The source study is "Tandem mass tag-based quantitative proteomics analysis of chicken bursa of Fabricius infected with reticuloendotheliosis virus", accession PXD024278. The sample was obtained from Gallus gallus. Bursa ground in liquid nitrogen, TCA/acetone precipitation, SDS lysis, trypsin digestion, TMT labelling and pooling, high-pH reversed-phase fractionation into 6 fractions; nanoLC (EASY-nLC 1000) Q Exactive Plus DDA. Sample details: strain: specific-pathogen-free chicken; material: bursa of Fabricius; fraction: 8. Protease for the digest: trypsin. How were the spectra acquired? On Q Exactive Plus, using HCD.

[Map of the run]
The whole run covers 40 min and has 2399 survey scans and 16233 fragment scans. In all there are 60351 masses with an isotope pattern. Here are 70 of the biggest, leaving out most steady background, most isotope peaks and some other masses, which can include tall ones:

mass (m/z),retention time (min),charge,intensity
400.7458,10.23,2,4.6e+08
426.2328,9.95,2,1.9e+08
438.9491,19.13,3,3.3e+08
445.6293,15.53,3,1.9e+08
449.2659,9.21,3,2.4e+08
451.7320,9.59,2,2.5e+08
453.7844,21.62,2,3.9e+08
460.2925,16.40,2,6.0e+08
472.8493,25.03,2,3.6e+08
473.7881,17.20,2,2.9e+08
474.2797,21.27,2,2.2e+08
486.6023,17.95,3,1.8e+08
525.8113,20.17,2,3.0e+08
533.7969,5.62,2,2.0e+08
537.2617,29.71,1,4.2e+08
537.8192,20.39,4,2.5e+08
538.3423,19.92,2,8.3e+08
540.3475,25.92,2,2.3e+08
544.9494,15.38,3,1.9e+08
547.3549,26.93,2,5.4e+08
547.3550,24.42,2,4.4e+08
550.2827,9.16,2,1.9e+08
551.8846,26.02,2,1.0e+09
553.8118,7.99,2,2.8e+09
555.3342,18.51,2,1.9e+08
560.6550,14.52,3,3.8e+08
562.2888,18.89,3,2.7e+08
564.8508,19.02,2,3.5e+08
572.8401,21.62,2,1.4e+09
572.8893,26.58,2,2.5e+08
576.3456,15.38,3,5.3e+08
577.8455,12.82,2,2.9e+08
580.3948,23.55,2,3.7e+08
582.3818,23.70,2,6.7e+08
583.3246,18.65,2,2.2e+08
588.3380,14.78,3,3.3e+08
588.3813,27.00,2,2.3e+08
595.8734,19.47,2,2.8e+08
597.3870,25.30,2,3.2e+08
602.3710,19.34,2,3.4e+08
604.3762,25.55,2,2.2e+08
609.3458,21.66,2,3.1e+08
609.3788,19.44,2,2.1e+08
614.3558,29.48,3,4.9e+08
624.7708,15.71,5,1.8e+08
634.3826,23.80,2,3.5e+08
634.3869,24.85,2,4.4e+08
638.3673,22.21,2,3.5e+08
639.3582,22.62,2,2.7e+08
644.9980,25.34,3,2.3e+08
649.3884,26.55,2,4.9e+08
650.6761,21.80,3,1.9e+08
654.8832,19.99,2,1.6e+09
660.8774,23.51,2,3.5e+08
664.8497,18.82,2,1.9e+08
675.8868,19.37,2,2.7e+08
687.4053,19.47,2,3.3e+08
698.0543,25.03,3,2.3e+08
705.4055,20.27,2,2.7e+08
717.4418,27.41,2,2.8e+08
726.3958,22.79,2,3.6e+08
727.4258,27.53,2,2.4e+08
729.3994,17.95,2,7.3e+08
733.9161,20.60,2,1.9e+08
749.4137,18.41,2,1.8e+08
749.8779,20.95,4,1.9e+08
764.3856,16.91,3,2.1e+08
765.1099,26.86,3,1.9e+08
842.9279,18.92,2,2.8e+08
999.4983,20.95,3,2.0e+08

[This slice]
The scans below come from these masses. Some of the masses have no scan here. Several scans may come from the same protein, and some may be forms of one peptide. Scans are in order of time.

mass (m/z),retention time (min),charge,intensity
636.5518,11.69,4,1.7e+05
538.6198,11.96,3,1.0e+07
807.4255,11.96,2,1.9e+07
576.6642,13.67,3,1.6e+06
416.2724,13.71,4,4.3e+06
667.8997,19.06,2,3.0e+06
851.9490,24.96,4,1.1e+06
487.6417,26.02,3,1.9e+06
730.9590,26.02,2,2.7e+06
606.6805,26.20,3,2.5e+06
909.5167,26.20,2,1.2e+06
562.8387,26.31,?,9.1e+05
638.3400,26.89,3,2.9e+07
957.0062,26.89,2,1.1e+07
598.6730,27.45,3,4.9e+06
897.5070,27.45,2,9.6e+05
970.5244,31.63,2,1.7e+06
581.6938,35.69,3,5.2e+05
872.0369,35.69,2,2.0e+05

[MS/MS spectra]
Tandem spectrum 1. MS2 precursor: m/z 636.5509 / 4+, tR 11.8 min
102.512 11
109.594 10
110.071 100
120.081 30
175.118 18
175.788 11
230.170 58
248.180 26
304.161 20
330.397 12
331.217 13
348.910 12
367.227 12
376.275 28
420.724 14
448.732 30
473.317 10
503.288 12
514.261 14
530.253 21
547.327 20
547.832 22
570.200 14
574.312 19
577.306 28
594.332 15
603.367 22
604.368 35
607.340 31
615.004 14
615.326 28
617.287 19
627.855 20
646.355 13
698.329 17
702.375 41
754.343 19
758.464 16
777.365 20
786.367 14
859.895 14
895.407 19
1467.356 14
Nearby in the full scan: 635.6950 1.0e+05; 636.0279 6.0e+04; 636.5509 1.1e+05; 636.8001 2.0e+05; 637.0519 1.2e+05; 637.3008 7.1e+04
Peptide call: [TMT6plex]-K[TMT6plex]C[Carbamidomethyl]QYDGNC[Carbamidomethyl]SFAHSPEER (95%)
Ions assigned:
110.071 Imm-H
230.170 tag ion
120.081 Imm-F
577.306 b_5^2
530.253 y_4
777.365 b_9-H2O^2
304.161 y_2
895.407 b_11^2
754.343 y_6
617.287 y_5
175.118 y_1
859.895 b_10^2
786.367 b_9^2

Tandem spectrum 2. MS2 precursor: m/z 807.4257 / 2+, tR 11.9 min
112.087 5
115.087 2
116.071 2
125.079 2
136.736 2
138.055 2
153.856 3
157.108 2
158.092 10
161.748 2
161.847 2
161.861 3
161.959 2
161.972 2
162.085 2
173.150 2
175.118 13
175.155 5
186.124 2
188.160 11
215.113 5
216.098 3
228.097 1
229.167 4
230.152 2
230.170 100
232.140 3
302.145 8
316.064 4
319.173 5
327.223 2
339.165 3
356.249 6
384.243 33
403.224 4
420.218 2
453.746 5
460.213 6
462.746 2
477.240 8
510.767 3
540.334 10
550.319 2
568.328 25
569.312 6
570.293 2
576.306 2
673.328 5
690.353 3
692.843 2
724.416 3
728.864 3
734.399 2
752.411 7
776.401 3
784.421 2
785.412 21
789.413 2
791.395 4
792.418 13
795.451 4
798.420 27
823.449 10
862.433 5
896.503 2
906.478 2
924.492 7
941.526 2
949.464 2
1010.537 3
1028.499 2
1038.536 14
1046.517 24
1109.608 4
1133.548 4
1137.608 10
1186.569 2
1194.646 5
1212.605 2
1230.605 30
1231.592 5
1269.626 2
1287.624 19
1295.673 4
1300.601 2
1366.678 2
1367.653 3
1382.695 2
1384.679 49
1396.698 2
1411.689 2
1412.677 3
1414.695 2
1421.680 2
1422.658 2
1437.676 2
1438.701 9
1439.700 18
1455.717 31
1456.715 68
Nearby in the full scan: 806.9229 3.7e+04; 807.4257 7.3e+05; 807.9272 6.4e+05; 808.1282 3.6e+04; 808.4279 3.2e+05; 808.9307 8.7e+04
Peptide call: [TMT6plex]-PGPSPSATNVGTSGR (99%)
Ions assigned:
230.170 tag ion
384.243 b_2
1230.605 y_13
798.420 precursor-H2O^2
568.328 b_4
1046.517 y_11
1287.624 y_14
1038.536 b_9
175.118 y_1
1137.608 b_10
540.334 a_4
158.092 y_1-NH3
823.449 b_7
477.240 y_5
302.145 y_3-NH3
752.411 b_6
924.492 b_8
460.213 y_5-NH3
356.249 a_2
673.328 y_7-NH3
215.113 y_2-NH3
862.433 y_9
319.173 y_3
112.087 Imm-R-NH3
795.451 a_7
1133.548 y_12
1109.608 a_10
791.395 y_8
1295.673 b_12
232.140 y_2
690.353 y_7
339.165 internal GPSP
1010.537 a_9
724.416 a_6
216.098 internal TN
576.306 y_6
550.319 b_4-H2O
949.464 y_10
906.478 b_8-H2O
1269.626 y_14-H2O
1382.695 b_13
157.108 y_1-H2O
327.223 b_1
1212.605 y_13-H2O
420.218 y_4
896.503 a_8
734.399 b_6-H2O
1028.499 y_11-H2O

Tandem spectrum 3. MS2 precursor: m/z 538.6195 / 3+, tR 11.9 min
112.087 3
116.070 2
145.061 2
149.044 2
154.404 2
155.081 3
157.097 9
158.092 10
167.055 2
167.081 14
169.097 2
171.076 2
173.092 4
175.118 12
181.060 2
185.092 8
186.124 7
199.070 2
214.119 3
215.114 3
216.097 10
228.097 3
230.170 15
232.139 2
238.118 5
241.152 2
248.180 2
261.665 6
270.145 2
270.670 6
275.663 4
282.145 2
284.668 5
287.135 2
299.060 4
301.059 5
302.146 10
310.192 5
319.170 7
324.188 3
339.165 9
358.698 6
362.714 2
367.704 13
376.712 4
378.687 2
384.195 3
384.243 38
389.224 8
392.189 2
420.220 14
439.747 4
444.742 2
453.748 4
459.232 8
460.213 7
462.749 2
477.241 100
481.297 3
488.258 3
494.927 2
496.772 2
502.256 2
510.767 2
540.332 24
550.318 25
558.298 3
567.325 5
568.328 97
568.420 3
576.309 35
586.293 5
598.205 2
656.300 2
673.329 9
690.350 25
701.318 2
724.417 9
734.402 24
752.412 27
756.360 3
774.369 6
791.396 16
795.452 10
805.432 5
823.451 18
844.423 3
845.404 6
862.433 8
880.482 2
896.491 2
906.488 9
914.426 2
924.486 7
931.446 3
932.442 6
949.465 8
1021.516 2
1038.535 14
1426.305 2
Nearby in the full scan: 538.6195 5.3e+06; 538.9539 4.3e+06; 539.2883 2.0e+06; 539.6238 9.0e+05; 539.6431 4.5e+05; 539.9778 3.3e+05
The same neutral mass as scan 2, at another charge and at about the same time. Recurring here: scan 2's y_3, y_4, y_5, y_6, y_7, y_8, y_9 and y_10.
Peptide call: [TMT6plex]-PGPSPSATNVGTSGR (99%)
Ions assigned:
477.241 y_5
568.328 b_4
384.243 b_2
576.309 y_6
752.412 b_6
690.350 y_7
550.318 b_4-H2O
540.332 a_4
734.402 b_6-H2O
823.451 b_7
791.396 y_8
230.170 tag ion
1038.535 b_9
167.081 internal PS-H2O
420.220 y_4
175.118 y_1
795.452 a_7
302.146 y_3-NH3
216.097 internal TN
158.092 y_1-NH3
157.097 internal VG
724.417 a_6
906.488 b_8-H2O
673.329 y_7-NH3
339.165 internal GPSP
459.232 y_5-H2O
862.433 y_9
185.092 internal PS
949.465 y_10
186.124 internal NV-CO
319.170 y_3
460.213 y_5-NH3
924.486 b_8
932.442 y_10-NH3
774.369 y_8-NH3
845.404 y_9-NH3
805.432 b_7-H2O
173.092 internal AT
844.423 y_9-H2O
215.114 y_2-NH3
155.081 internal GP
931.446 y_10-H2O
481.297 b_3
112.087 Imm-R-NH3
214.119 internal NV
558.298 y_6-H2O
287.135 internal ATN
145.061 internal SG
1021.516 b_9-NH3
232.139 y_2
282.145 internal PSP

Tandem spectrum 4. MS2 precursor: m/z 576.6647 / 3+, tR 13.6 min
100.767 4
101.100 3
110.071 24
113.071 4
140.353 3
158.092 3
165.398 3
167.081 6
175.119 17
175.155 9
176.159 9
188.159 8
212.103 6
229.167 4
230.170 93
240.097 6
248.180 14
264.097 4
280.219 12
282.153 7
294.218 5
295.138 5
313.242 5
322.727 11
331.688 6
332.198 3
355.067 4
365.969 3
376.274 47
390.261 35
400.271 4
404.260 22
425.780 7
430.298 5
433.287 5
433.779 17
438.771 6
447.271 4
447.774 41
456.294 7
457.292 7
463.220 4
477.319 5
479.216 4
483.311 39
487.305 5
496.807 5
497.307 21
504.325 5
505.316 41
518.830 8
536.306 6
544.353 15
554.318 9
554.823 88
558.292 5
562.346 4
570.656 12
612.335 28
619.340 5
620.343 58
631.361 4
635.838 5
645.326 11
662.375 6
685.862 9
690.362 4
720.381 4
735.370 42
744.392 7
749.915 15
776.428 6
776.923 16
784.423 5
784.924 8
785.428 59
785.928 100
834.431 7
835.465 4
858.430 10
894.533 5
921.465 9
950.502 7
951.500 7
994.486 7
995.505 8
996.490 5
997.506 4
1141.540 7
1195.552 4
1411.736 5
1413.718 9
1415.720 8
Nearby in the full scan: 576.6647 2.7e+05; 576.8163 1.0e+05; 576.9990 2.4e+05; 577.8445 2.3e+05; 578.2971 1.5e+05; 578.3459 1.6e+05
Peptide call: [TMT6plex]-K[TMT6plex]GYSVN[Deamidated]DEK[TMT6plex] (99%)
Ions assigned:
230.170 tag ion
554.823 b_6^2
620.343 y_3
376.274 y_1
735.370 y_4
447.774 b_4^2
505.316 y_2
612.335 b_7^2
404.260 b_3^2
497.307 b_5^2
570.656 precursor-H2O^3
322.727 b_2^2
921.465 y_6
1141.540 y_8
834.431 y_5
438.771 b_4-H2O^2
487.305 y_2-H2O
294.218 b_1^2
894.533 b_4

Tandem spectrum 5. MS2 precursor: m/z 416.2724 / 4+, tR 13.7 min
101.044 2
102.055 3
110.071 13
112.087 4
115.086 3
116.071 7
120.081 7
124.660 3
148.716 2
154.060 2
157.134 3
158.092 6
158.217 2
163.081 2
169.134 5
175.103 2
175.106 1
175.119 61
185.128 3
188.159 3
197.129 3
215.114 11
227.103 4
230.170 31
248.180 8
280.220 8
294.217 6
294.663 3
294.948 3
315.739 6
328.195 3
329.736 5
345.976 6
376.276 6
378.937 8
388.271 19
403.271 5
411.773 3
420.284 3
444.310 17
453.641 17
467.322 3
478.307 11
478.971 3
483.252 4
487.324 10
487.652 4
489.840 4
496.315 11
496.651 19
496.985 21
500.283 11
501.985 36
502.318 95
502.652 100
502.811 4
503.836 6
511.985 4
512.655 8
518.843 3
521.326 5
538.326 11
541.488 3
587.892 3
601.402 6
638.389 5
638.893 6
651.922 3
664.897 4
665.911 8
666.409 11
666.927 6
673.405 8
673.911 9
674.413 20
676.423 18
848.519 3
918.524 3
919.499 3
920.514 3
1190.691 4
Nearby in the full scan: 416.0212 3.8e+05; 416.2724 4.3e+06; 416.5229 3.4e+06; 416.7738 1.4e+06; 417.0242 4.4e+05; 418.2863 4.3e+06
Peptide call: [TMT6plex]-K[TMT6plex]AFK[TMT6plex]PVER (80%)
Ions assigned:
175.119 y_1
230.170 tag ion
496.985 b_7^3 iso1
388.271 b_4^3
496.651 b_7^3
453.641 b_6^3
538.326 y_7^2
500.283 y_4
120.081 Imm-F
158.092 y_1-NH3
294.217 b_1^2
329.736 b_2^2
403.271 b_3^2
502.811 y_6^2
483.252 y_4-NH3
112.087 Imm-R-NH3
411.773 precursor-H2O^4
102.055 Imm-E

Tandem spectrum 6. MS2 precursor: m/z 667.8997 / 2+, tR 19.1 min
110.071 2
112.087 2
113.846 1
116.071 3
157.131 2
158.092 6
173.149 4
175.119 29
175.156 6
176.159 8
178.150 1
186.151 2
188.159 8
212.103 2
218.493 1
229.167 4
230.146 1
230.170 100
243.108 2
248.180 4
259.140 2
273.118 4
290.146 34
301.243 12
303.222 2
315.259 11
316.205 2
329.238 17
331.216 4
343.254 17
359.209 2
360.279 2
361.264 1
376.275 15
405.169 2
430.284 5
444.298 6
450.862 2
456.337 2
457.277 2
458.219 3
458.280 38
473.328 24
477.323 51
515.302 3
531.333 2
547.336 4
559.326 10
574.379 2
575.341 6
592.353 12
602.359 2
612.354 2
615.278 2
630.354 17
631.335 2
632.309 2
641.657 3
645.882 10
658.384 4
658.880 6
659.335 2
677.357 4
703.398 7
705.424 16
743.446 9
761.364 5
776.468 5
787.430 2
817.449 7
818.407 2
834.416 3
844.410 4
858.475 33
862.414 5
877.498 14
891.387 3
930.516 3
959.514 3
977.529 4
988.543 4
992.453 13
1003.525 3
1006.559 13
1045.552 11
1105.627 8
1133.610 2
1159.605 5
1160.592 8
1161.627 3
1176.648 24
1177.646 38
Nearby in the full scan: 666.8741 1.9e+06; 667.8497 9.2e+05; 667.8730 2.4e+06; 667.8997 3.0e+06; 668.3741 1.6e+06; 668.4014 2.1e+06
Peptide call: [TMT6plex]-VETALDTK[TMT6plex] (99%)
Ions assigned:
230.170 tag ion
477.323 y_2
458.280 b_2
858.475 b_6
329.238 b_1
705.424 y_4
376.275 y_1
1006.559 y_7
301.243 a_1
592.353 y_3
559.326 b_3
743.446 b_5
776.468 y_5
430.284 a_2
988.543 y_7-H2O
959.514 b_7
531.333 a_3
612.354 b_4-H2O

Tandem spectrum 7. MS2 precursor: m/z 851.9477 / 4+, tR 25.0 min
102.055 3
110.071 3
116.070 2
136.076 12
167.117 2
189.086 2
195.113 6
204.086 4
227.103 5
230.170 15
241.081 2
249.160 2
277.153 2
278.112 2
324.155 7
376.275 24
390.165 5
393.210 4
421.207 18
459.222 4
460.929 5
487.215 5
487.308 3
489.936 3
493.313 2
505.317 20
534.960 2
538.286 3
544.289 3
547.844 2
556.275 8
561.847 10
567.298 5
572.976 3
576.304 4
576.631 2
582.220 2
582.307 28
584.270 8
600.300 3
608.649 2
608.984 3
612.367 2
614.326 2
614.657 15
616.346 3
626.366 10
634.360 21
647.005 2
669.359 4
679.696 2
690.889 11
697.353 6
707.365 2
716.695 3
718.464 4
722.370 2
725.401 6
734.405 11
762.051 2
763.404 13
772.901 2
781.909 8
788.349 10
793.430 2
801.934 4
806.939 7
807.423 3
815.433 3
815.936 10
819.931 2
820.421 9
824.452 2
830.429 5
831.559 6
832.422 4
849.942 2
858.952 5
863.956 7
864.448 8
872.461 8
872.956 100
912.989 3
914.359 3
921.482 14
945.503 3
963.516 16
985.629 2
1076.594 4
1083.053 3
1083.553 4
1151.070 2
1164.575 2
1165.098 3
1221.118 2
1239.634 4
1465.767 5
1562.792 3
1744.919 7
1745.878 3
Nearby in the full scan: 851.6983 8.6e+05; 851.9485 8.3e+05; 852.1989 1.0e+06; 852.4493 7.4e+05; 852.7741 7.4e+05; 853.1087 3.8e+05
Peptide call: not identified

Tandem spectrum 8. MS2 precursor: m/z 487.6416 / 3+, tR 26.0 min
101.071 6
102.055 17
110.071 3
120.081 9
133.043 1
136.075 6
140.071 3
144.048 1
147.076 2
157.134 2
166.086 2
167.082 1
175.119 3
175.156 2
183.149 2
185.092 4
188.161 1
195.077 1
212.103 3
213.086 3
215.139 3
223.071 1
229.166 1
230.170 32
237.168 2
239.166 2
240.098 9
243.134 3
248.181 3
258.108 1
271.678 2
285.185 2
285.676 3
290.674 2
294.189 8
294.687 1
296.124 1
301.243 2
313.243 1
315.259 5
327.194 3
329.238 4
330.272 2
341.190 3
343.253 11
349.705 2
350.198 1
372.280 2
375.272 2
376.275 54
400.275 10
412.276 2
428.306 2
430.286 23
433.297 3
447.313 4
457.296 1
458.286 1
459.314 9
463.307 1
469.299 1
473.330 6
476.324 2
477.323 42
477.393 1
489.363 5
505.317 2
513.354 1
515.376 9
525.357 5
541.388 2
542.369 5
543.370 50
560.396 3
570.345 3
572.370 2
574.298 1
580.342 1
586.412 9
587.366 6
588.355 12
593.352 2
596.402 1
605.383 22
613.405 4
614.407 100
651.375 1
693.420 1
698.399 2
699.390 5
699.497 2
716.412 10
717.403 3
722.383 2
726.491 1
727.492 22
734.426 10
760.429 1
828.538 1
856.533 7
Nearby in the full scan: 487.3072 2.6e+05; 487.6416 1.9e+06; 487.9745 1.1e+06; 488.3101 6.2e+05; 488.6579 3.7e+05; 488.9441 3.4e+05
Peptide call: [TMT6plex]-LSLAIEQTK[TMT6plex] (99%)
Ions assigned:
614.407 b_4
376.275 y_1
543.370 b_3
477.323 y_2
230.170 tag ion
430.286 b_2
727.492 b_5
605.383 y_3
102.055 Imm-E
588.355 y_3-NH3
343.253 b_1
734.426 y_4
716.412 y_4-H2O
515.376 a_3
459.314 y_2-H2O
240.098 internal EQ-H2O
586.412 a_4
294.189 y_3-H2O^2
856.533 b_6
587.366 y_3-H2O
101.071 Imm-Q
525.357 b_3-H2O
315.259 a_1
717.403 y_4-NH3
243.134 internal IE
215.139 internal IE-CO
699.497 a_5
412.276 b_2-H2O
239.166 y_2^2
828.538 a_6
596.402 b_4-H2O
258.108 internal EQ

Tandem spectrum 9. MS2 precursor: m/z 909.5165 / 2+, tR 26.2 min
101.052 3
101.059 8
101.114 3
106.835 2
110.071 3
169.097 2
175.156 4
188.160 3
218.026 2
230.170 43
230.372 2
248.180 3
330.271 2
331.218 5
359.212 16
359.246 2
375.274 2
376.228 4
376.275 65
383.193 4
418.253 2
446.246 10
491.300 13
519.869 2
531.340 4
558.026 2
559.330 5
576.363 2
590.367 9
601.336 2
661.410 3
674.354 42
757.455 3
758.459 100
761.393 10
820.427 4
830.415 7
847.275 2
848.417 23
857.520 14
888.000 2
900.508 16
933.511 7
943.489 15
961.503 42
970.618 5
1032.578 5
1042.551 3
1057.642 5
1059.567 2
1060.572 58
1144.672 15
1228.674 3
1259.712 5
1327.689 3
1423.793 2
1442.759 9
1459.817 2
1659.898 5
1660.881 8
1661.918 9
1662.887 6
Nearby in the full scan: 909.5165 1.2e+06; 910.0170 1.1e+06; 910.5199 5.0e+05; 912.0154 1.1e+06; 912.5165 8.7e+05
Peptide call: [TMT6plex]-ESLDSSLVPAVDK[TMT6plex] (99%)
Ions assigned:
758.459 y_5
376.275 y_1
1060.572 b_8
230.170 tag ion
674.354 b_4
961.503 b_7
848.417 b_6
900.508 precursor-H2O^2
359.212 b_1
1144.672 y_9
943.489 b_7-H2O
857.520 y_6
491.300 y_2
446.246 b_2
761.393 b_5
590.367 y_3
1442.759 b_12
830.415 b_6-H2O
933.511 a_7
1259.712 y_10
559.330 b_3
1057.642 y_8
1032.578 a_8
970.618 y_7
331.218 a_1
531.340 a_3
820.427 a_6
383.193 internal PAVD
1228.674 b_10
661.410 y_4
1042.551 b_8-H2O
1459.817 y_12
169.097 internal PA
418.253 a_2
359.246 y_1-NH3

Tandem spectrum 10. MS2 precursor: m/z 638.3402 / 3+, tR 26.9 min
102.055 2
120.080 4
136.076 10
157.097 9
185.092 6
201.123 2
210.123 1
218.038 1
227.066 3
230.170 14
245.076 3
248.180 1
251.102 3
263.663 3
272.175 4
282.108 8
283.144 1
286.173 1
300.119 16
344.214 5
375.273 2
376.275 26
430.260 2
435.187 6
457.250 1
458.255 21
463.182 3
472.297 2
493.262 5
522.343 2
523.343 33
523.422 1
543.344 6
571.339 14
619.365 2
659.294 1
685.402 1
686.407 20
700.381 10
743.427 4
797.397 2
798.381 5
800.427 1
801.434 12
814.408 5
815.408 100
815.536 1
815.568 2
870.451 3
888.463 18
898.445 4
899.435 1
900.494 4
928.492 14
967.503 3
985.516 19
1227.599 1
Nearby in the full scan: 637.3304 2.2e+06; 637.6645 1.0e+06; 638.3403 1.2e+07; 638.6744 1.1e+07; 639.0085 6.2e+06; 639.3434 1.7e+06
Peptide call: [TMT6plex]-NNIEDIPSDYFK[TMT6plex] (99%)
Ions assigned:
815.408 b_5
523.343 y_2
376.275 y_1
458.255 b_2
686.407 y_3
985.516 y_6
888.463 y_5
300.119 internal PSD
928.492 b_6
230.170 tag ion
571.339 b_3
801.434 y_4
136.076 Imm-Y
700.381 b_4
157.097 internal PS-CO
282.108 internal PSD-H2O
185.092 internal PS
543.344 a_3
798.381 b_5-NH3
344.214 b_1
493.262 y_6^2
900.494 a_6
120.080 Imm-F
227.066 internal ED-H2O
245.076 internal ED
870.451 y_5-H2O
967.503 y_6-H2O
463.182 internal PSDY
430.260 a_2
102.055 Imm-E
797.397 b_5-H2O
1227.599 b_9

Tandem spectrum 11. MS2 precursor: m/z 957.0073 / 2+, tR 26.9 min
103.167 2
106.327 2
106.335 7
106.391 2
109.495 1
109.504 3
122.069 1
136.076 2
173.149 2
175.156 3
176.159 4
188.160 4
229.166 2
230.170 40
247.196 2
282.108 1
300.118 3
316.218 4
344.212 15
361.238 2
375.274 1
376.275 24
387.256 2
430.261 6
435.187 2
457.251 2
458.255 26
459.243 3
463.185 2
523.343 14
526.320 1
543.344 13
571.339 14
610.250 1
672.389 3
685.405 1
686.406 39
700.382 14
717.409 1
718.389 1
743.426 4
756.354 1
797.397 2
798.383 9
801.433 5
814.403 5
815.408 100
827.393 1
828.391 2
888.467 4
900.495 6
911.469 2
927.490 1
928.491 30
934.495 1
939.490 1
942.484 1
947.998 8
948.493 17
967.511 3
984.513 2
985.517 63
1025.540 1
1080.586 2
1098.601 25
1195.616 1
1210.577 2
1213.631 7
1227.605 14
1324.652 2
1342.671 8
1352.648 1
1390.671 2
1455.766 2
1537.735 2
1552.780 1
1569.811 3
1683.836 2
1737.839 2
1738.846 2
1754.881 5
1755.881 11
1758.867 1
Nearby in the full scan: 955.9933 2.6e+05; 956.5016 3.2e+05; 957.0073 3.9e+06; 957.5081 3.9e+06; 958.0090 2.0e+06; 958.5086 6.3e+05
The same neutral mass as scan 10, at another charge and at about the same time. The peaks in common include that scan's b_6, b_9, y_1, y_2, y_3, y_4, y_5 and y_6.
Peptide call: [TMT6plex]-NNIEDIPSDYFK[TMT6plex] (99%)
Ions assigned:
815.408 b_5
985.517 y_6
230.170 tag ion
686.406 y_3
928.491 b_6
458.255 b_2
1098.601 y_7
376.275 y_1
948.493 precursor-NH3^2
344.212 b_1
571.339 b_3
700.382 b_4
1227.605 b_9
523.343 y_2
543.344 a_3
798.383 b_5-NH3
947.998 precursor-H2O^2
1342.671 y_9
1213.631 y_8
430.261 a_2
900.495 a_6
801.433 y_4
316.218 a_1
888.467 y_5
1569.811 y_11
300.118 internal PSD
967.511 y_6-H2O
672.389 a_4
1324.652 y_9-H2O
1455.766 y_10
911.469 b_6-NH3
1537.735 b_11
1390.671 b_10
797.397 b_5-H2O
463.185 internal PSDY
136.076 Imm-Y
1210.577 b_9-NH3
1080.586 y_7-H2O
1025.540 b_7
282.108 internal PSD-H2O
1552.780 y_11-NH3
1195.616 y_8-H2O
610.250 internal PSDYF

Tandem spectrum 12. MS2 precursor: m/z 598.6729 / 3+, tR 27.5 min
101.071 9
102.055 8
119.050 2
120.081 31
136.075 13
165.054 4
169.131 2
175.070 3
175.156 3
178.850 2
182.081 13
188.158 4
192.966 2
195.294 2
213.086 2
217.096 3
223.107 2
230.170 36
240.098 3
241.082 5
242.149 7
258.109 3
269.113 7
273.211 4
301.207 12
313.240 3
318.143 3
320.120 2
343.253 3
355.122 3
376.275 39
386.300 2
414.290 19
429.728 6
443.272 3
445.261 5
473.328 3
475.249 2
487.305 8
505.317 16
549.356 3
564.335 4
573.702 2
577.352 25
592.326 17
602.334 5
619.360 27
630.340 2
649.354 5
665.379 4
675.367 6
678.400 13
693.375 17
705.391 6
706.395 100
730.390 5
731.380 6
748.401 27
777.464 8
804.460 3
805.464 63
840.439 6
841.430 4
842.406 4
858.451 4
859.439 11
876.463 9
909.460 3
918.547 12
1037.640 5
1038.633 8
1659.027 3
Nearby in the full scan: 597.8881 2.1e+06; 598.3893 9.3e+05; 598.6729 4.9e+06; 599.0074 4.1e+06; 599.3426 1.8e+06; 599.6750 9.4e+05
Peptide call: [TMT6plex]-ALYEVLQENEK[TMT6plex] (99%)
Ions assigned:
706.395 b_4
805.464 b_5
376.275 y_1
230.170 tag ion
619.360 y_3
748.401 y_4
577.352 b_3
414.290 b_2
505.317 y_2
136.075 Imm-Y
678.400 a_4
918.547 b_6
301.207 b_1
859.439 y_5-NH3
876.463 y_5
101.071 Imm-Q
777.464 a_5
102.055 Imm-E
487.305 y_2-H2O
242.149 internal LQ
429.728 y_5-H2O^2
731.380 y_4-NH3
730.390 y_4-H2O
602.334 y_3-NH3
858.451 y_5-H2O
273.211 a_1
258.109 internal QE
240.098 internal QE-H2O
549.356 a_3
386.300 a_2

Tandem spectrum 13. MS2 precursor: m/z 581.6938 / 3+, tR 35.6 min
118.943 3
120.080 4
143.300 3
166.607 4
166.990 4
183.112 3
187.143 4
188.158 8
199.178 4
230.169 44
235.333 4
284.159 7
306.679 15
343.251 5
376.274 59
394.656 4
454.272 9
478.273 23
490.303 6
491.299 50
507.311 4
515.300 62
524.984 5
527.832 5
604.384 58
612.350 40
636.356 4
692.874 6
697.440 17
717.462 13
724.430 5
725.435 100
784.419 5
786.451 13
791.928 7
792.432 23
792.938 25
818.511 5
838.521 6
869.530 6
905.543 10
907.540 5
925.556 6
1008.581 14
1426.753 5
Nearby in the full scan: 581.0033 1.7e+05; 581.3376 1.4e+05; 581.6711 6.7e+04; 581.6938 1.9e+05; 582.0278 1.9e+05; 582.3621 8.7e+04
Peptide call: [TMT6plex]-GLDPLISTLIDK[TMT6plex] (99%)
Ions assigned:
725.435 b_5
515.300 b_3
376.274 y_1
604.384 y_3
491.299 y_2
230.169 tag ion
612.350 b_4
697.440 a_5
1008.581 b_8-H2O
717.462 y_4
905.543 y_6
925.556 b_7
838.521 b_6
907.540 b_7-H2O
818.511 y_5

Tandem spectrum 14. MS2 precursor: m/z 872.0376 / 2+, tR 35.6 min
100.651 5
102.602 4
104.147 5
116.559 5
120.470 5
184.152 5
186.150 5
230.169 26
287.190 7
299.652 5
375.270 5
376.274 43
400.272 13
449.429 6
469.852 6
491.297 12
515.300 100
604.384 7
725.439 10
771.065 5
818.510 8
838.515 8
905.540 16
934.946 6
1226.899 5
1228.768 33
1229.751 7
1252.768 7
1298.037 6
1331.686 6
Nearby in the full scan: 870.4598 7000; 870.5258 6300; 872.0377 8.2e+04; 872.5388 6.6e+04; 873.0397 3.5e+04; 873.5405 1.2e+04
Same neutral mass as scan 13, at another charge and at about the same time. The peaks in common include scan 13's b_3, b_5, b_6, y_1, y_2, y_3, y_5 and y_6.
Peptide call: [TMT6plex]-GLDPLISTLIDK[TMT6plex] (99%)
Ions assigned:
515.300 b_3
376.274 y_1
1228.768 y_9
230.169 tag ion
905.540 y_6
400.272 b_2
491.297 y_2
725.439 b_5
838.515 b_6
818.510 y_5
604.384 y_3
1252.768 b_10
287.190 b_1

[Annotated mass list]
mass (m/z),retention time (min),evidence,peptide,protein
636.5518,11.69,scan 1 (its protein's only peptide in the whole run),[TMT6plex]-K[TMT6plex]C[Carbamidomethyl]QYDGNC[Carbamidomethyl]SFAHSPEER,ZC3H7A (rests on one peptide)
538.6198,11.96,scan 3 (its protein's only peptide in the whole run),[TMT6plex]-PGPSPSATNVGTSGR,SEC61B (rests on one peptide)
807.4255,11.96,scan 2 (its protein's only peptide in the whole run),[TMT6plex]-PGPSPSATNVGTSGR,SEC61B (rests on one peptide)
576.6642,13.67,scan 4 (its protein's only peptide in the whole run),[TMT6plex]-K[TMT6plex]GYSVN[Deamidated]DEK[TMT6plex],BASP1 (rests on one peptide)
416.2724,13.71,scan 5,[TMT6plex]-K[TMT6plex]AFK[TMT6plex]PVER (uncertain),"NCOA7, if the peptide is right"
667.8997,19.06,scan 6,[TMT6plex]-VETALDTK[TMT6plex],NCOA7
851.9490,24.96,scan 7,unknown,-
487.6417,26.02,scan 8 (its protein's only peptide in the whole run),[TMT6plex]-LSLAIEQTK[TMT6plex],ACTR5 (rests on one peptide)
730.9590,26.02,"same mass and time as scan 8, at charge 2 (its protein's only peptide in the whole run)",[TMT6plex]-LSLAIEQTK[TMT6plex],ACTR5 (rests on one peptide)
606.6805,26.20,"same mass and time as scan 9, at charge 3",[TMT6plex]-ESLDSSLVPAVDK[TMT6plex],NCOA7
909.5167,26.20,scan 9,[TMT6plex]-ESLDSSLVPAVDK[TMT6plex],NCOA7
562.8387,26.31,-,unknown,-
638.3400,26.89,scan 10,[TMT6plex]-NNIEDIPSDYFK[TMT6plex],PRELP
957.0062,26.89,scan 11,[TMT6plex]-NNIEDIPSDYFK[TMT6plex],PRELP
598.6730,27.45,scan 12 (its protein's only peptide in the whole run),[TMT6plex]-ALYEVLQENEK[TMT6plex],GMNN (rests on one peptide)
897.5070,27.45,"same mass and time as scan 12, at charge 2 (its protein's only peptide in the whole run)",[TMT6plex]-ALYEVLQENEK[TMT6plex],GMNN (rests on one peptide)
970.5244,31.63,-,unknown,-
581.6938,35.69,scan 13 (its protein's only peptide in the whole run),[TMT6plex]-GLDPLISTLIDK[TMT6plex],GPC2 (rests on one peptide)
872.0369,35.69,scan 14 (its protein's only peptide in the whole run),[TMT6plex]-GLDPLISTLIDK[TMT6plex],GPC2 (rests on one peptide)

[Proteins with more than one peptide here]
- Scans 6 and 9: 2 peptides of Nuclear receptor coactivator 7 (NCOA7, Q5ZMS4). These scans cover residues 521-528 and 618-630 of its 907 residues. Scan 5 may belong here too.